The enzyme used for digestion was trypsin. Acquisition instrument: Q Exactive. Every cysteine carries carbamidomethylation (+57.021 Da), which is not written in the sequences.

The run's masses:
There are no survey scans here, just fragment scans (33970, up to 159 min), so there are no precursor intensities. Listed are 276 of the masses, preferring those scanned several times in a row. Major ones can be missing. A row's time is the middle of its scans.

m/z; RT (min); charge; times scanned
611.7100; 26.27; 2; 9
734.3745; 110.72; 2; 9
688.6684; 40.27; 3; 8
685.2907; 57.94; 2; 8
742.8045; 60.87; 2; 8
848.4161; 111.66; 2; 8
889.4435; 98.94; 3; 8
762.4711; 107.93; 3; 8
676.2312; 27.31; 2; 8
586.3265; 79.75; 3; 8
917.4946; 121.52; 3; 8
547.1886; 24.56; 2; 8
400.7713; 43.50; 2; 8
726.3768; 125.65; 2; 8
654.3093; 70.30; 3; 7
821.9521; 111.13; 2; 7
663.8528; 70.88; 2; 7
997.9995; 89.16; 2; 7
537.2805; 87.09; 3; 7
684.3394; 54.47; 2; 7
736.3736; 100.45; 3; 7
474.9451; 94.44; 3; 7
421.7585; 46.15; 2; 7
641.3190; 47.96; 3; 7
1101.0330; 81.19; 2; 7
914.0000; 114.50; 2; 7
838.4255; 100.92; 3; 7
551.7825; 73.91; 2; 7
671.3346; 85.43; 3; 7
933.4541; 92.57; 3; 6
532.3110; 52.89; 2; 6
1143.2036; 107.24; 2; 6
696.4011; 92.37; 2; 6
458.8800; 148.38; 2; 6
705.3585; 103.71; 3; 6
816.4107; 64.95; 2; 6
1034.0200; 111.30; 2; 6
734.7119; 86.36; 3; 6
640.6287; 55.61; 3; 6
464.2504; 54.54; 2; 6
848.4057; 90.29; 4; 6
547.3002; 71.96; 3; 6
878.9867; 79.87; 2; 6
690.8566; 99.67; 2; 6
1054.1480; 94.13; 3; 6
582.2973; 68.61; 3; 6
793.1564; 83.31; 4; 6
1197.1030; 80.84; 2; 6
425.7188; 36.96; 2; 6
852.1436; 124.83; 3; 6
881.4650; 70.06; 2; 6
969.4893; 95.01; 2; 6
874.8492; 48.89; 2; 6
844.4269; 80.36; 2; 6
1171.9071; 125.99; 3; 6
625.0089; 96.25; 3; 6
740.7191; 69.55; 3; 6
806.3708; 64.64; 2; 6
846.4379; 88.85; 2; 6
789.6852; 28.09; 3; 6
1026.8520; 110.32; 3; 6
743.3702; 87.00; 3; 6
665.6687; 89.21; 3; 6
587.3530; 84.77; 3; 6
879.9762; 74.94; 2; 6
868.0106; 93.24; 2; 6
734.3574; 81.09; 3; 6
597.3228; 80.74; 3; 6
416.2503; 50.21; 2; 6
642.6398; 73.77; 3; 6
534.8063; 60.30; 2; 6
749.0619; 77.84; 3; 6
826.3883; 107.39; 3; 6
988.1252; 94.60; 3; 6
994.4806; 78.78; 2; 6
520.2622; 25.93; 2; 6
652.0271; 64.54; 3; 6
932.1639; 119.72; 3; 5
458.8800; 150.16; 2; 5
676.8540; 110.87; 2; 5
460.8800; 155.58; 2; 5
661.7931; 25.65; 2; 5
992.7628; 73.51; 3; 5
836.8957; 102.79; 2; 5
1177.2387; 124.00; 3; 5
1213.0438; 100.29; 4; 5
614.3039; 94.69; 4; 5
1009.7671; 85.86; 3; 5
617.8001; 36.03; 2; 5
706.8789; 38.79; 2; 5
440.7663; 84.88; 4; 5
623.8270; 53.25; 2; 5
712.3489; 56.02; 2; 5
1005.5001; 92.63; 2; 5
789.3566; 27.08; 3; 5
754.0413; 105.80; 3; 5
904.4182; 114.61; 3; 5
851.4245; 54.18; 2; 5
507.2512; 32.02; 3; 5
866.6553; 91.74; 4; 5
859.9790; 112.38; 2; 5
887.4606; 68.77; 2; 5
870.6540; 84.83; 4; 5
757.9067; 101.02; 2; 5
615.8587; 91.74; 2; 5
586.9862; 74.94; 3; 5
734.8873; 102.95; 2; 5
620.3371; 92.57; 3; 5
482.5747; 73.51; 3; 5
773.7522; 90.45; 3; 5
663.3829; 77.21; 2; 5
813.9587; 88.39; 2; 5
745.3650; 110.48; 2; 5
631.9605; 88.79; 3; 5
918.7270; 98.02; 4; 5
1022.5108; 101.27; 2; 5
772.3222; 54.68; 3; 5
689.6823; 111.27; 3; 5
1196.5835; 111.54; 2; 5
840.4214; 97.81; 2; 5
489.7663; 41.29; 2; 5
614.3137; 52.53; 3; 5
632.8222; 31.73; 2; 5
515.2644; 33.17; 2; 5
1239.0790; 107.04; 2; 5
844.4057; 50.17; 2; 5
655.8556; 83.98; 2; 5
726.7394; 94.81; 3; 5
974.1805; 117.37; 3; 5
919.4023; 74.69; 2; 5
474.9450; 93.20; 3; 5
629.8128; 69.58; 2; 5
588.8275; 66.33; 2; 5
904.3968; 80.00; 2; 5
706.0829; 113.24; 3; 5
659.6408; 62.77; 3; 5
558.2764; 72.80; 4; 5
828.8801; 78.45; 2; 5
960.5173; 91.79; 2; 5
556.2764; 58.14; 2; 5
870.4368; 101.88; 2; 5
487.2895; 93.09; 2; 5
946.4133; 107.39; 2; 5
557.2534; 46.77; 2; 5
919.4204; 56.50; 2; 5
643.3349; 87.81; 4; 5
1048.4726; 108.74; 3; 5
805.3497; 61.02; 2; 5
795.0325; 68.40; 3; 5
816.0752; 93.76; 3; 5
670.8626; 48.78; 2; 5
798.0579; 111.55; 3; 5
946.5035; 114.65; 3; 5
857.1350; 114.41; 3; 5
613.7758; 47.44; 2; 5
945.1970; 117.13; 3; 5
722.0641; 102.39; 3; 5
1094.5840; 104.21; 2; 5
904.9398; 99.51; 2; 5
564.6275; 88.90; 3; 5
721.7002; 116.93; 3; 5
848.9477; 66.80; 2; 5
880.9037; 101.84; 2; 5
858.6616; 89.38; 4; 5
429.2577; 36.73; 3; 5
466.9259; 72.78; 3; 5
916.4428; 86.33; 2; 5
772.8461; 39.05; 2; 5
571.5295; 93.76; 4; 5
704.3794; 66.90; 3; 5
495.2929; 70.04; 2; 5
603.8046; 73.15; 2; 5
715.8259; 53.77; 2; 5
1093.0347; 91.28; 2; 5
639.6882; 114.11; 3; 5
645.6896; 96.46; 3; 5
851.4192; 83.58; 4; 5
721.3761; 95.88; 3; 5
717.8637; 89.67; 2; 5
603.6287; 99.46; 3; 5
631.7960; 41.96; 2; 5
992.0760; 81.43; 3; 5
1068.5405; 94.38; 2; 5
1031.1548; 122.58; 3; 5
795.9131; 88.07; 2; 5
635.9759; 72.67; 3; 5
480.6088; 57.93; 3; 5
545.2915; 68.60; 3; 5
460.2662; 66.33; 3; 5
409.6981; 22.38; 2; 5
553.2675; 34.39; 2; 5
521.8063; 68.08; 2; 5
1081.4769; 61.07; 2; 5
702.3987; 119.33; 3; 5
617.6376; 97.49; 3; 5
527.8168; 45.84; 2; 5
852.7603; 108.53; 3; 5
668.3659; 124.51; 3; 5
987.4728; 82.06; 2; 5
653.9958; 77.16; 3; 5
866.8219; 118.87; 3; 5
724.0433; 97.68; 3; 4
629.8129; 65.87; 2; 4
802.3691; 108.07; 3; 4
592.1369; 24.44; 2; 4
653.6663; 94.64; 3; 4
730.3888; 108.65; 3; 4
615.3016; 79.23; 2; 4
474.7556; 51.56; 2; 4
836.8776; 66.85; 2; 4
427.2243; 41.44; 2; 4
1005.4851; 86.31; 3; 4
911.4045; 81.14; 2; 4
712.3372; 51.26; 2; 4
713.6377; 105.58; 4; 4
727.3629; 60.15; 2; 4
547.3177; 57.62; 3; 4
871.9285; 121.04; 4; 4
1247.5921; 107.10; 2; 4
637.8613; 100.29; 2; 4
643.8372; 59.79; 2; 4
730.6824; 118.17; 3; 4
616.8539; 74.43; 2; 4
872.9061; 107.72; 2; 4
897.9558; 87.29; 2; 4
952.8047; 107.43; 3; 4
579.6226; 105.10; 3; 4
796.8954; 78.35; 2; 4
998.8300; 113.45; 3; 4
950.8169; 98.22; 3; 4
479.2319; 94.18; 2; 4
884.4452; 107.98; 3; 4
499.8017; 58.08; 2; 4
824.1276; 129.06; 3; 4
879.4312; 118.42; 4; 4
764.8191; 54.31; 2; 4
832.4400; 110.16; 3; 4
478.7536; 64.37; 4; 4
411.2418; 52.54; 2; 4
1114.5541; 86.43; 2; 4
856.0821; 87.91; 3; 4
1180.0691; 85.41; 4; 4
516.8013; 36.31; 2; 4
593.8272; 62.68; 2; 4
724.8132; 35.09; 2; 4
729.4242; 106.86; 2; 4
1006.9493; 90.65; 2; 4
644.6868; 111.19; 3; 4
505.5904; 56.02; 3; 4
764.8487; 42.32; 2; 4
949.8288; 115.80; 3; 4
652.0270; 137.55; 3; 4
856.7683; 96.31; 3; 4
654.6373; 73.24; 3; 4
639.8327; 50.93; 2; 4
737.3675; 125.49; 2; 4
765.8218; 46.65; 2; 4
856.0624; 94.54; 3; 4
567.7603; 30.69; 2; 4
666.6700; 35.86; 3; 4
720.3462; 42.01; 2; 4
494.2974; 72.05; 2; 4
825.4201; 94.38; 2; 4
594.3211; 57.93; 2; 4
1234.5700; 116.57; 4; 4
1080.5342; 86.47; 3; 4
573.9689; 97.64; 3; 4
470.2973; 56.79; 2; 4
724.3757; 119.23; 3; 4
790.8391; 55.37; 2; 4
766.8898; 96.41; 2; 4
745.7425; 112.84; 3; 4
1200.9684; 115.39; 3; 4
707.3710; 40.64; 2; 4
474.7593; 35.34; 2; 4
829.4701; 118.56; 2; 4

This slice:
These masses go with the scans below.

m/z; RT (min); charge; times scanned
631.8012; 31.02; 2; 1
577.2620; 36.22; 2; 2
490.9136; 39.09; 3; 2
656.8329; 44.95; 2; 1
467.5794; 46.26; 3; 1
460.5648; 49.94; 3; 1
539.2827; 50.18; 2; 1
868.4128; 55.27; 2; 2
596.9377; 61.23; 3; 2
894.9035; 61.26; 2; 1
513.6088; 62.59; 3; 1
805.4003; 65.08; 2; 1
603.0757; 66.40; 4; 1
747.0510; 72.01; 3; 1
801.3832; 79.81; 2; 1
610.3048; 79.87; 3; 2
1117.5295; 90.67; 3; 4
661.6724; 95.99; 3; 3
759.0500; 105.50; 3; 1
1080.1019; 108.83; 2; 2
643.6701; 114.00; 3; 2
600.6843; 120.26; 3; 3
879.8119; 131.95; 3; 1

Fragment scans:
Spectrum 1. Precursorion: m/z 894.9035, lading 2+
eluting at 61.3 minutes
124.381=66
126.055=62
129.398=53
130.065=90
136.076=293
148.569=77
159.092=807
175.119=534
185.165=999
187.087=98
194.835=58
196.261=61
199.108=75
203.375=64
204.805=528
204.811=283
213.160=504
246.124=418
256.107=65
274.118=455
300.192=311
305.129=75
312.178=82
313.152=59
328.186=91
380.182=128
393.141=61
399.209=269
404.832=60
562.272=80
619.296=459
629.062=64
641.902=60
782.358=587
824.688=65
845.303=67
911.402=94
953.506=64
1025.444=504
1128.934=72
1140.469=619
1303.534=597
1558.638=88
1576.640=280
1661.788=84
Likeliest peptide: LVSWYDNEYGYSHR
How sure: 99%
Marked peaks: 136.076 is Imm-Y | 159.092 is Imm-W | 175.119 is y1 | 185.165 is a2 | 213.160 is b2 | 246.124 is int SW-CO | 256.107 is int SW-H2O | 274.118 is int SW | 300.192 is b3 | 312.178 is y2 | 393.141 is int YDN | 399.209 is y3 | 562.272 is y4 | 619.296 is y5 | 782.358 is y6 | 911.402 is y7 | 1025.444 is y8 | 1140.469 is y9 | 1303.534 is y10 | 1558.638 is y12-H2O | 1576.640 is y12

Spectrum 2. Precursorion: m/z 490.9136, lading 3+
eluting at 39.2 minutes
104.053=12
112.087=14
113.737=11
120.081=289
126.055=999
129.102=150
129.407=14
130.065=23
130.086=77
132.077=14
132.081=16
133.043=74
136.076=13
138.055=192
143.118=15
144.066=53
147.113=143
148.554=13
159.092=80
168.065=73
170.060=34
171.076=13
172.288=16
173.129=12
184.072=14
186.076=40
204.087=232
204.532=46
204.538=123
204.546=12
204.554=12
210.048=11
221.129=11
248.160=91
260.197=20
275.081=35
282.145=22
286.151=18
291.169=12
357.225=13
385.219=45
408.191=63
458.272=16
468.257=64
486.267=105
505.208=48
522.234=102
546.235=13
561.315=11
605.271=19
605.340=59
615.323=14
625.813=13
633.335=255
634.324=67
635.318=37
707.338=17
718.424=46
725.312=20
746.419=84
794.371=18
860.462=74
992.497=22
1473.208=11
Likeliest peptide: no reliable match

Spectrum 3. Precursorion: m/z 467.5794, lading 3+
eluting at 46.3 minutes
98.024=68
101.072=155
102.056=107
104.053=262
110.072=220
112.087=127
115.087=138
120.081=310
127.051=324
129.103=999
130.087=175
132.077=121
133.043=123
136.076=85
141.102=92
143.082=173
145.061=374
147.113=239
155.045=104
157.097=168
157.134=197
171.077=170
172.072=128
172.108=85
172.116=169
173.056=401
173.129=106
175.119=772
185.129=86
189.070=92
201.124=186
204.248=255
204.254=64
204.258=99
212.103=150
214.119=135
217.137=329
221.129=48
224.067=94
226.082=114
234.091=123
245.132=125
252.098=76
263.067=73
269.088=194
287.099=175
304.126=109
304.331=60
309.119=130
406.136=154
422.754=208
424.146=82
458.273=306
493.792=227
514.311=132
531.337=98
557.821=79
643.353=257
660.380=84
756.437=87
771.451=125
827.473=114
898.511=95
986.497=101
Likeliest peptide: DGNQAAAIESLRR
How sure: 99%
Marked peaks: 101.072 is Imm-Q | 102.056 is Imm-E | 112.087 is Imm-R-NH3 | 145.061 is a2 | 155.045 is b2-H2O | 173.056 is b2 | 175.119 is y1 | 214.119 is int AAA | 269.088 is b3-H2O | 287.099 is b3 | 422.754 is y7++ | 458.273 is y8++ | 493.792 is y9++ | 514.311 is y4-NH3 | 531.337 is y4 | 557.821 is y10++ | 643.353 is y12++ | 660.380 is y5 | 756.437 is y6-NH3 | 827.473 is y7-NH3 | 898.511 is y8-NH3

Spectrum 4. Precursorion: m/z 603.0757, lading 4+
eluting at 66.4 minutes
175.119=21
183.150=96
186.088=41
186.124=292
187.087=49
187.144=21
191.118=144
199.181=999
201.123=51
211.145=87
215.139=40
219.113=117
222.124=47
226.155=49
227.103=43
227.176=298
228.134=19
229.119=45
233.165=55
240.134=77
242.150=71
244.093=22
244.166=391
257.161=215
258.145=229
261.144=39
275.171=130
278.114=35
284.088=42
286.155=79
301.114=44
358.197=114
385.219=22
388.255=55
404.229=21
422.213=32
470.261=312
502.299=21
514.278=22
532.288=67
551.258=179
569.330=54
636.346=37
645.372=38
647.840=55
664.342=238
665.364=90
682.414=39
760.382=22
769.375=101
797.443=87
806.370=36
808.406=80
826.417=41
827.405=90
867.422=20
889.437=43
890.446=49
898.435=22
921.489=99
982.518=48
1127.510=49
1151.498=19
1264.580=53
Likeliest peptide: LIFAGKQLEDGRTLSDYNIQK
How sure: 90%
Marked peaks: 199.181 is a2 | 227.176 is b2 | 257.161 is y2-H2O | 258.145 is y2-NH3 | 275.171 is y2 | 385.219 is int AGKQ | 388.255 is y3 | 404.229 is int FAGK | 502.299 is b5 | 647.840 is y11++ | 665.364 is y5 | 826.417 is y14++ | 867.422 is y7 | 890.446 is y15++
Another precursor seems to contribute: HGLNELYGQDLVPEPK [z=3] - 244.166 is y2 | 422.213 is b4 | 470.261 is y4 | 551.258 is b5 | 569.330 is y5 | 664.342 is b6 | 682.414 is y6 | 797.443 is y7 | 827.405 is b7 | 982.518 is y9 | 1127.510 is b10

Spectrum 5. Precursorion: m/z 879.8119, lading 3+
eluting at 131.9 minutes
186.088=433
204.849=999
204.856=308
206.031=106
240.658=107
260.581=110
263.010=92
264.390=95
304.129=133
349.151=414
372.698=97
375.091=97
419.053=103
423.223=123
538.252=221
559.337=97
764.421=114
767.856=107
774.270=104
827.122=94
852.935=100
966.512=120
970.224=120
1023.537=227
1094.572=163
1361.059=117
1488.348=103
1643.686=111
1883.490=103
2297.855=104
Likeliest peptide: ANYLASPPLVVAYAIAGTTLIDFEK
How sure: 90%
Marked peaks: 186.088 is b2 | 349.151 is b3 | 423.223 is y3 | 538.252 is y4 | 764.421 is y6 | 966.512 is y8 | 1023.537 is y9 | 1094.572 is y10

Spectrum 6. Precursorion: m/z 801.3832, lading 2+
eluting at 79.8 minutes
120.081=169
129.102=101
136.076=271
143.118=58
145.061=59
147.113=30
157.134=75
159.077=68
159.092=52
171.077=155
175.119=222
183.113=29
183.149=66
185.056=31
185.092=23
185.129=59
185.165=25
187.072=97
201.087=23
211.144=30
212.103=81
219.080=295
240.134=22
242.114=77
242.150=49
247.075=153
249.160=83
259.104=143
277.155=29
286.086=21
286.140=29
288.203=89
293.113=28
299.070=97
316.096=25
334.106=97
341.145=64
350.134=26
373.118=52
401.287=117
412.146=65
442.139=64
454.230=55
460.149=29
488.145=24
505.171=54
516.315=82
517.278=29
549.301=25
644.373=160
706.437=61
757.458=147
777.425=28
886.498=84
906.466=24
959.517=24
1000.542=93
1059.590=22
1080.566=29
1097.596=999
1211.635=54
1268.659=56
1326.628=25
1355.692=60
Likeliest peptide: DMSGNPNELQDLLR
How sure: 99%
Marked peaks: 145.061 is int SG | 175.119 is y1 | 212.103 is int NP | 219.080 is a2 | 242.150 is int LQ | 247.075 is b2 | 259.104 is int SGN | 288.203 is y2 | 316.096 is b3-H2O | 334.106 is b3 | 341.145 is int PNE | 373.118 is b4-H2O | 401.287 is y3 | 454.230 is int PNEL | 488.145 is b5-NH3 | 505.171 is b5 | 516.315 is y4 | 549.301 is y9++ | 644.373 is y5 | 757.458 is y6 | 886.498 is y7 | 1000.542 is y8 | 1080.566 is y9-NH3 | 1097.596 is y9 | 1211.635 is y10 | 1268.659 is y11 | 1355.692 is y12

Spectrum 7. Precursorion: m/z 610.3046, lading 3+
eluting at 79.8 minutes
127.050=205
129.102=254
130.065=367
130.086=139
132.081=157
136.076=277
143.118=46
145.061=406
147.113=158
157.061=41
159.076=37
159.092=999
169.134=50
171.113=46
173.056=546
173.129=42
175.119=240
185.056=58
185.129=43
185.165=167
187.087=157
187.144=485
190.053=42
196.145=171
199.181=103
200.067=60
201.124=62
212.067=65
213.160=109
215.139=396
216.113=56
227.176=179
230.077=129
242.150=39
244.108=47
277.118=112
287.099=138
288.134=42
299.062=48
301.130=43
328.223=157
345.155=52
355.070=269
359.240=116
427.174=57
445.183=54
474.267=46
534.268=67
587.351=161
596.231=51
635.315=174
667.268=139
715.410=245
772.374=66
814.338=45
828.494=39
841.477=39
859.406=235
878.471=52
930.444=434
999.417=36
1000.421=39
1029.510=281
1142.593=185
Likeliest peptide: no reliable match

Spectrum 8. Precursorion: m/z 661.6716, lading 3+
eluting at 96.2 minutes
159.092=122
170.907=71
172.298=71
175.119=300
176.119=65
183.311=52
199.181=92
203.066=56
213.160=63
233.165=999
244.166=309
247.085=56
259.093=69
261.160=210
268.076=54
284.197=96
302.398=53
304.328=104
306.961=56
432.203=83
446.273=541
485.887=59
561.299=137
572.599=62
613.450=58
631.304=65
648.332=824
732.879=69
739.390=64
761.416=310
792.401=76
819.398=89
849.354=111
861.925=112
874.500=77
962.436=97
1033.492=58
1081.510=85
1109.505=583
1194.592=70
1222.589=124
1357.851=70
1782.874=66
Likeliest peptide: FIFDRDWELLSDGTLR
How sure: 90%
Marked peaks: 159.092 is Imm-W | 175.119 is y1 | 203.066 is int SD | 233.165 is a2 | 261.160 is b2 | 446.273 is y4 | 561.299 is y5 | 631.304 is y6-NH3 | 648.332 is y6 | 761.416 is y7 | 861.925 is y14++ | 874.500 is y8 | 1081.510 is a8 | 1109.505 is b8 | 1194.592 is a9 | 1222.589 is b9

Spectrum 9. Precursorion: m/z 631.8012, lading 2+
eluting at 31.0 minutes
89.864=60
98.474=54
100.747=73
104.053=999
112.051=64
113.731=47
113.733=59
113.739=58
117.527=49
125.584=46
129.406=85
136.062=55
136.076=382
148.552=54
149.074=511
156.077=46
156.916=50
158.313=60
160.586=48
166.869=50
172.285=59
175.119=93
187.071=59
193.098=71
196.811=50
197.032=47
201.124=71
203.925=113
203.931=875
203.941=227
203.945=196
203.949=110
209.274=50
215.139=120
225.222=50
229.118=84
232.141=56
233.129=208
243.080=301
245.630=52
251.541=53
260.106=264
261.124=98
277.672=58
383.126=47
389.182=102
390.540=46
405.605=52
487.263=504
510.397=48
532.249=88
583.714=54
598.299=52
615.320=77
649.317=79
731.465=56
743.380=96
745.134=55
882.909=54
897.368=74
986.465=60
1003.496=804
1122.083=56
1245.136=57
Likeliest peptide: MQPYQQPASGR
How sure: 99%
Marked peaks: 104.053 is Imm-M | 136.076 is Imm-Y | 175.119 is y1 | 232.141 is y2 | 233.129 is int PY-CO | 243.080 is b2-NH3 | 260.106 is b2 | 261.124 is int PY | 389.182 is int QPY | 487.263 is y5 | 598.299 is y6-NH3 | 615.320 is y6 | 743.380 is y7 | 986.465 is y9-NH3 | 1003.496 is y9

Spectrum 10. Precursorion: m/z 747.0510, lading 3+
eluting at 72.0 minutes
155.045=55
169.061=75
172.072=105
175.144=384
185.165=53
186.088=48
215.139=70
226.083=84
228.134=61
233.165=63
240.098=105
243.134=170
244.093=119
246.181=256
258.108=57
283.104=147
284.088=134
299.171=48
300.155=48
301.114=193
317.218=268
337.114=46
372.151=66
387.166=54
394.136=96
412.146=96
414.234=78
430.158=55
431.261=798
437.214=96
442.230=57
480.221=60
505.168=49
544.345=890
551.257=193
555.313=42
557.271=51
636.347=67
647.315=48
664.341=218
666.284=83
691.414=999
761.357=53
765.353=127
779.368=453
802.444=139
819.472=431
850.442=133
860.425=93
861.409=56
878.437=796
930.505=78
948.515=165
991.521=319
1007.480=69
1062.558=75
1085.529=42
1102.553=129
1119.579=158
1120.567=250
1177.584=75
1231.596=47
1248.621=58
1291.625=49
Likeliest peptide: SLSKM[Oxidation]TDLVGEKGGAGVISMDK
How sure: 15%
Other possibilities: SLSKM[Oxidation]TDVLGEKGGAGVISMDK 10%
These differ by one swap of neighbours.
Marked peaks (top candidate): 480.221 is y4 | 636.347 is a6 | 647.315 is b6-NH3 | 664.341 is b6 | 761.357 is b7-H2O | 779.368 is b7 | 860.425 is y9-NH3 | 991.521 is b9 | 1062.558 is y11 | 1177.584 is b11 | 1231.596 is y13-NH3 | 1248.621 is y13

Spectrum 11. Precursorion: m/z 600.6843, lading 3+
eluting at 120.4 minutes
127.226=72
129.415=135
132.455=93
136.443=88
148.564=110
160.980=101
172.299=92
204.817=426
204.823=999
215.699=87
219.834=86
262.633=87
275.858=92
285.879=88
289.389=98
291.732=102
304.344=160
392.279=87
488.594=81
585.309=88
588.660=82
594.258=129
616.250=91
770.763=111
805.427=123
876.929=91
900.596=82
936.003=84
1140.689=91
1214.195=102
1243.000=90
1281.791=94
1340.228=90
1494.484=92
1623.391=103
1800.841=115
Likeliest peptide: no confident match

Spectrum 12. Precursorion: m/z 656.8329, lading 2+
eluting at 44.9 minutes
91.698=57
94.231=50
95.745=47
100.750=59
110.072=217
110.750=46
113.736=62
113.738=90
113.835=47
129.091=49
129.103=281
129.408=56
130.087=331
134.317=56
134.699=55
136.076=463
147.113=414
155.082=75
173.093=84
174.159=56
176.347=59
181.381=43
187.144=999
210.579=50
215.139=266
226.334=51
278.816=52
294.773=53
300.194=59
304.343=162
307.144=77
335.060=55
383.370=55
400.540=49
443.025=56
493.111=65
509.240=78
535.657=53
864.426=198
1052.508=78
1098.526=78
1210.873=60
Likeliest peptide: TIYAGNAITTCK
How sure: 90%
Marked peaks: 129.103 is y1-H2O | 130.087 is y1-NH3 | 136.076 is Imm-Y | 147.113 is y1 | 187.144 is a2 | 215.139 is b2 | 307.144 is y2 | 509.240 is y4 | 864.426 is y8 | 1098.526 is y10

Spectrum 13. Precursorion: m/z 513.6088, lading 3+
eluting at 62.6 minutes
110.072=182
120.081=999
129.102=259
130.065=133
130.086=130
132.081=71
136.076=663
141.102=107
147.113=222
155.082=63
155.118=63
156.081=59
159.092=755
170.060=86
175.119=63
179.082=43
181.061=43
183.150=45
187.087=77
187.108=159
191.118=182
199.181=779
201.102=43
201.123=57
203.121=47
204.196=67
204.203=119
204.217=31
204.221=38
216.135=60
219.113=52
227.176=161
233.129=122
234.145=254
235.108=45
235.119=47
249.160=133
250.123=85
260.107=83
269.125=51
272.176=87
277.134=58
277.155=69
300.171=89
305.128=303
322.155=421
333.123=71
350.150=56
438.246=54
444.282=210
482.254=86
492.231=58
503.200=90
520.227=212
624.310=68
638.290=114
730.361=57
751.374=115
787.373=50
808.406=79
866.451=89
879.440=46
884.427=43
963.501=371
Likeliest peptide: LLWYPGNNHPISK
How sure: 85%
Other possibilities: LLWYPGNNHPLSK 10%
These differ only by I and L, which have the same mass.
Marked peaks (top candidate): 110.072 is Imm-H | 129.102 is y1-H2O | 130.086 is y1-NH3 | 136.076 is Imm-Y | 147.113 is y1 | 155.082 is int PG | 159.092 is Imm-W | 199.181 is a2 | 201.123 is int IS | 216.135 is y2-H2O | 227.176 is b2 | 234.145 is y2 | 235.119 is int HP | 269.125 is int PGN | 272.176 is int LW-CO | 300.171 is int LW | 322.155 is int WY-CO | 350.150 is int WY | 444.282 is y4 | 482.254 is y9++ | 520.227 is int PGNNH | 866.451 is y8 | 963.501 is y9

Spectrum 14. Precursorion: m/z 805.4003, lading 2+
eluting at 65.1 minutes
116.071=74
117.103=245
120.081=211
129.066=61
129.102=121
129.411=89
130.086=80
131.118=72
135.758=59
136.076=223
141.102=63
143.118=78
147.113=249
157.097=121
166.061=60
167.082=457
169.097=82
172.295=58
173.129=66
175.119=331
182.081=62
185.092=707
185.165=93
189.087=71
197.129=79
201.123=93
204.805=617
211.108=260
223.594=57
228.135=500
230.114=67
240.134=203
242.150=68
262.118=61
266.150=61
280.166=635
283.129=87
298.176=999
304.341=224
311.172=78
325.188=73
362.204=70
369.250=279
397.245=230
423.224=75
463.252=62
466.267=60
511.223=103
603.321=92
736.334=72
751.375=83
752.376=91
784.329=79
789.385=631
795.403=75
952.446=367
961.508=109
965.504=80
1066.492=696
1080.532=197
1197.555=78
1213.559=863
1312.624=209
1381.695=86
Likeliest peptide: PSLVFNYGESNVQR
How sure: 99%
Marked peaks: 120.081 is Imm-F | 136.076 is Imm-Y | 157.097 is a2 | 167.082 is b2-H2O | 173.129 is int SL-CO | 175.119 is y1 | 185.092 is b2 | 201.123 is int SL | 228.135 is int VQ | 262.118 is int FN | 280.166 is b3-H2O | 298.176 is b3 | 369.250 is a4 | 397.245 is b4 | 603.321 is y5 | 789.385 is y7 | 952.446 is y8 | 1066.492 is y9 | 1213.559 is y10 | 1312.624 is y11

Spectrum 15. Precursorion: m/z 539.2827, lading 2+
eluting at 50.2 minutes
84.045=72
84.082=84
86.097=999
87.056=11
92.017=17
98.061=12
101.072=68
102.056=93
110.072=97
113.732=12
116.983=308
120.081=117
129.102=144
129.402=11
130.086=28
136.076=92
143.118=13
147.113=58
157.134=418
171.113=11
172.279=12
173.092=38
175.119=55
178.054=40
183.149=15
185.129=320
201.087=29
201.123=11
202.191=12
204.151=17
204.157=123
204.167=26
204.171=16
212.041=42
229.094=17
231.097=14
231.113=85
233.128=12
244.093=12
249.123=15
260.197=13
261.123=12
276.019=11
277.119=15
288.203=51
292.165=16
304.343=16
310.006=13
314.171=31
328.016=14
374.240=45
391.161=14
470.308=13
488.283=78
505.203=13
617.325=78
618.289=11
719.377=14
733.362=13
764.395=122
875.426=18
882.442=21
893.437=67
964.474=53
Likeliest peptide: LAEFENNLK
How sure: 99%
Marked peaks: 84.045 is Imm-E-H2O | 84.082 is Imm-K-NH3 | 86.097 is Imm-L/I | 87.056 is Imm-N | 102.056 is Imm-E | 120.081 is Imm-F | 129.102 is y1-H2O | 130.086 is y1-NH3 | 147.113 is y1 | 157.134 is a2 | 173.092 is int AE-CO | 185.129 is b2 | 201.087 is int AE | 229.094 is int NN | 244.093 is int EN | 249.123 is int EF-CO | 260.197 is y2 | 277.119 is int EF | 314.171 is b3 | 374.240 is y3 | 391.161 is int FEN | 488.283 is y4 | 505.203 is int FENN | 617.325 is y5 | 764.395 is y6 | 875.426 is y7-H2O | 893.437 is y7 | 964.474 is y8

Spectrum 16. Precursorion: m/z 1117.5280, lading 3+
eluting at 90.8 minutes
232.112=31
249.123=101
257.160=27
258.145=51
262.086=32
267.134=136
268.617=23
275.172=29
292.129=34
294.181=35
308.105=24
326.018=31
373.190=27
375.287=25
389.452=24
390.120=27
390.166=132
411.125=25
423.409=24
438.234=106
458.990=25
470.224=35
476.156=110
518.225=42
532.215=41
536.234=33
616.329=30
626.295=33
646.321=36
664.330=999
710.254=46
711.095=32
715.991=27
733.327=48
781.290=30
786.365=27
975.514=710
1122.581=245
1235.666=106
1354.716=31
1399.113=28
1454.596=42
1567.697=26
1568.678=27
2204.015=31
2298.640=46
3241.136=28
Likeliest peptide: SNNCFSAGTTGSGNVISTTCVLFPTIPEYQK
How sure: 90%
Marked peaks: 257.160 is y2-H2O | 258.145 is y2-NH3 | 262.086 is int TC | 275.172 is y2 | 292.129 is int YQ | 308.105 is int CF | 373.190 is int CVL | 390.166 is int PEY | 438.234 is y3 | 476.156 is b4 | 518.225 is int PEYQ | 646.321 is y5-H2O | 664.330 is y5 | 710.254 is b6 | 781.290 is b7 | 975.514 is y8 | 1122.581 is y9 | 1235.666 is y10 | 1454.596 is b15

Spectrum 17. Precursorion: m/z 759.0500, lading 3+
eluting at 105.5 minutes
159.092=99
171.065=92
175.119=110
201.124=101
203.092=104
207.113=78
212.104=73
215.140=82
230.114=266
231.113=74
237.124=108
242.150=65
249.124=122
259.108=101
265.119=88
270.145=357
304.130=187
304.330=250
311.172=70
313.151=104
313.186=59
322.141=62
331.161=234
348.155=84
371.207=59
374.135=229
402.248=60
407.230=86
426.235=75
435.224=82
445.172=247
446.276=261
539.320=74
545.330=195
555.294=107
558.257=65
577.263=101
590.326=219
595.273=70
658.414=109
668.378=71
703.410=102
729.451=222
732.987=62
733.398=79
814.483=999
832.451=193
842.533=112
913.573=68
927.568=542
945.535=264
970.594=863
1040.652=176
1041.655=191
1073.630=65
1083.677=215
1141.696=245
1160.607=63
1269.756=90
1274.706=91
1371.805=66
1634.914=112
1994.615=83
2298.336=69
Likeliest peptide: unknown

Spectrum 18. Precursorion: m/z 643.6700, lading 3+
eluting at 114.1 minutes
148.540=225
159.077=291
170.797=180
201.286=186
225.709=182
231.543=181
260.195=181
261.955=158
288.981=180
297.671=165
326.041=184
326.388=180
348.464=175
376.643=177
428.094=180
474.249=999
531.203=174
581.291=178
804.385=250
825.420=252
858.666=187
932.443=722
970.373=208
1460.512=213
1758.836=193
Likeliest peptide: SAVDAVVEILQCGLPMAR
How sure: 60%
Marked peaks: 159.077 is b2 | 474.249 is y4 | 804.385 is y7 | 932.443 is y8

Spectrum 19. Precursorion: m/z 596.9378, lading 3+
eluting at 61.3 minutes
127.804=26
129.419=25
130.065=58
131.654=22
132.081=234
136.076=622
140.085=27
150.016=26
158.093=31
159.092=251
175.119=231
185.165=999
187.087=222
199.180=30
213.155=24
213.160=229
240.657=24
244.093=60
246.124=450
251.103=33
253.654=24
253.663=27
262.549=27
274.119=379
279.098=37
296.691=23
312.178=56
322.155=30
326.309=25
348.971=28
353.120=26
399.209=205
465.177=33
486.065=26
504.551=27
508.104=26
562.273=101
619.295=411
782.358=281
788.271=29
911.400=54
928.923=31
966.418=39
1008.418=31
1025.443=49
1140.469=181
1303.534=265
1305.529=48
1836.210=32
The same neutral mass as scan 1, at another charge and at about the same time. Recurring here: scan 1's y3, y4, y5, y6, y7, y8, y9 and y10.
Likeliest peptide: LVSWYDNEYGYSHR
How sure: 99%
Marked peaks: 136.076 is Imm-Y | 158.093 is y1-NH3 | 159.092 is Imm-W | 175.119 is y1 | 185.165 is a2 | 213.160 is b2 | 244.093 is int NE | 246.124 is int SW-CO | 251.103 is int YS | 274.119 is int SW | 279.098 is int YD | 312.178 is y2 | 399.209 is y3 | 465.177 is int WYD | 562.273 is y4 | 619.295 is y5 | 782.358 is y6 | 911.400 is y7 | 1008.418 is y8-NH3 | 1025.443 is y8 | 1140.469 is y9 | 1303.534 is y10

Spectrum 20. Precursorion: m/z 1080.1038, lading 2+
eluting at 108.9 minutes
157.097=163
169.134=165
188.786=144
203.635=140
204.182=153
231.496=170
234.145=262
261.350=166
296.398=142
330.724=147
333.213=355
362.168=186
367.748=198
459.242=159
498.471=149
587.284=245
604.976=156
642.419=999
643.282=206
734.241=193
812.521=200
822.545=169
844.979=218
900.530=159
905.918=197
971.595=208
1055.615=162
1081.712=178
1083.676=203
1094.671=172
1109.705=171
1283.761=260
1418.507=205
Likeliest peptide: TDGFGLIGLEALSAGLPVLVSK at M+2
How sure: 85%
Marked peaks: 234.145 is y2 | 333.213 is y3 | 642.419 is y6 | 812.521 is y8 | 1083.676 is y11 | 1283.761 is y13

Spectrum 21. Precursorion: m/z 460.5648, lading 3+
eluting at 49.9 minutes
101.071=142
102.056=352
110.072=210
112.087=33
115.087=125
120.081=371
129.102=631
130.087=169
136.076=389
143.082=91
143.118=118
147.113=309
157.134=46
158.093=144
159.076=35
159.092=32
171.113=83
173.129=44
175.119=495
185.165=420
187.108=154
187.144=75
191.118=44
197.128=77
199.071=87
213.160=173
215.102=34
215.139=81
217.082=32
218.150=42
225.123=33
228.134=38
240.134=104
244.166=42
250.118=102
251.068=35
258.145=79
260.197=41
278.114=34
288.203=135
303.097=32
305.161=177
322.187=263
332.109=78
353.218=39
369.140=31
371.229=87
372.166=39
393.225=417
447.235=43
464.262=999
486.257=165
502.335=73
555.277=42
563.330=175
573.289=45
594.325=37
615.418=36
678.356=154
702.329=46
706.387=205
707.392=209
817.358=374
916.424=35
Likeliest peptide: KELN[Deamidated]SEDVAAFR
How sure: 99%
Marked peaks: 102.056 is Imm-E | 112.087 is Imm-R-NH3 | 115.087 is int AA-CO | 120.081 is Imm-F | 143.082 is int AA | 143.118 is int VA-CO | 158.093 is y1-NH3 | 171.113 is int VA | 175.119 is y1 | 187.108 is int DV-CO | 199.071 is int SE-H2O | 215.102 is int DV | 217.082 is int SE | 240.134 is b2-H2O | 258.145 is b2 | 305.161 is y2-NH3 | 322.187 is y2 | 332.109 is int N[Deamidated]SE | 353.218 is b3-H2O | 371.229 is b3 | 393.225 is y3 | 447.235 is y4-NH3 | 464.262 is y4 | 486.257 is b4 | 555.277 is b5-H2O | 563.330 is y5 | 573.289 is b5 | 678.356 is y6 | 702.329 is b6 | 817.358 is b7 | 916.424 is b8

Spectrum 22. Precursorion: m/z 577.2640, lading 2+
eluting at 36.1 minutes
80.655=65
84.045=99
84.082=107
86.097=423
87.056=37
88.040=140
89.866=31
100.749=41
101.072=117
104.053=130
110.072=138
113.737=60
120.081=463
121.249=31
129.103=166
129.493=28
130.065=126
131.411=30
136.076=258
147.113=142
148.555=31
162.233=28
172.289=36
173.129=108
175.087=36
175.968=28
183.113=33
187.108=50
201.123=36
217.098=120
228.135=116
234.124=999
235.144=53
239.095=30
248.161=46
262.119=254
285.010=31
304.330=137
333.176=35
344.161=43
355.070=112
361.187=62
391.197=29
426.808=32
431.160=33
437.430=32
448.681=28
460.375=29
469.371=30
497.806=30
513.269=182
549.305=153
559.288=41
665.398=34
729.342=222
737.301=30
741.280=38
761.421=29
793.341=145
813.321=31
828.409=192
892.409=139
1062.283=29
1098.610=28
Likeliest peptide: NFVSEPM[Oxidation]GEK
How sure: 90%
Marked peaks: 84.045 is Imm-E-H2O | 84.082 is Imm-K-NH3 | 87.056 is a1 | 104.053 is Imm-M | 120.081 is Imm-F | 129.103 is y1-H2O | 147.113 is y1 | 234.124 is a2 | 262.119 is b2 | 333.176 is y3 | 344.161 is b3-NH3 | 361.187 is b3 | 431.160 is int EPM[Oxidation]G | 513.269 is y5-CH4SO | 729.342 is y7-CH4SO | 793.341 is y7 | 828.409 is y8-CH4SO | 892.409 is y8

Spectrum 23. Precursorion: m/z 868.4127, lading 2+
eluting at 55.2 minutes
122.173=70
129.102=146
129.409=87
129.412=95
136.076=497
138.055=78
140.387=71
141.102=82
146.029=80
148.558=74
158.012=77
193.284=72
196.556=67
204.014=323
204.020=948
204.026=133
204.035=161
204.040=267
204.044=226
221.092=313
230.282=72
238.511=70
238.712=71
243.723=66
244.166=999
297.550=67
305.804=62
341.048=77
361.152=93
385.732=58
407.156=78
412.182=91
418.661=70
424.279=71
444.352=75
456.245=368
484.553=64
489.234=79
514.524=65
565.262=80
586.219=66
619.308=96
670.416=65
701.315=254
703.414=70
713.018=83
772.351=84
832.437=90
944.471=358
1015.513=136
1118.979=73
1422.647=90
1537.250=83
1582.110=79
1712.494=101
Likeliest peptide: YGADSVQAPVEYPDPK
How sure: 90%
Marked peaks: 129.102 is y1-H2O | 136.076 is Imm-Y | 221.092 is b2 | 244.166 is y2 | 407.156 is b4 | 456.245 is y4 | 489.234 is int PVEY | 619.308 is y5 | 701.315 is int PVEYPD | 944.471 is y8 | 1015.513 is y9

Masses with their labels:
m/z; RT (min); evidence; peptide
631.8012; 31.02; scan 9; MQPYQQPASGR
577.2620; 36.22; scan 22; NFVSEPM[Oxidation]GEK
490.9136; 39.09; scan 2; not assigned
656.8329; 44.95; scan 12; TIYAGNAITTCK
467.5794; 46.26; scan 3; DGNQAAAIESLRR
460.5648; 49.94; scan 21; KELN[Deamidated]SEDVAAFR
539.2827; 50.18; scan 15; LAEFENNLK
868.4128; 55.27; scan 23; YGADSVQAPVEYPDPK
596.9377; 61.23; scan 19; LVSWYDNEYGYSHR
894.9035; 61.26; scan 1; LVSWYDNEYGYSHR
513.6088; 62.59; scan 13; LLWYPGNNHPISK
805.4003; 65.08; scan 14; PSLVFNYGESNVQR
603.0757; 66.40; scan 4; LIFAGKQLEDGRTLSDYNIQK
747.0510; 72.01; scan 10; SLSKM[Oxidation]TDLVGEKGGAGVISMDK (only a guess)
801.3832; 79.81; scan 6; DMSGNPNELQDLLR
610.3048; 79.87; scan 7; not assigned
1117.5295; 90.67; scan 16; SNNCFSAGTTGSGNVISTTCVLFPTIPEYQK
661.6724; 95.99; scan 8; FIFDRDWELLSDGTLR
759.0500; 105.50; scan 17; not assigned
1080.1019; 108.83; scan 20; TDGFGLIGLEALSAGLPVLVSK at M+2
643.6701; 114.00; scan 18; SAVDAVVEILQCGLPMAR (uncertain)
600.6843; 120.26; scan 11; not assigned
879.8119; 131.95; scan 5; ANYLASPPLVVAYAIAGTTLIDFEK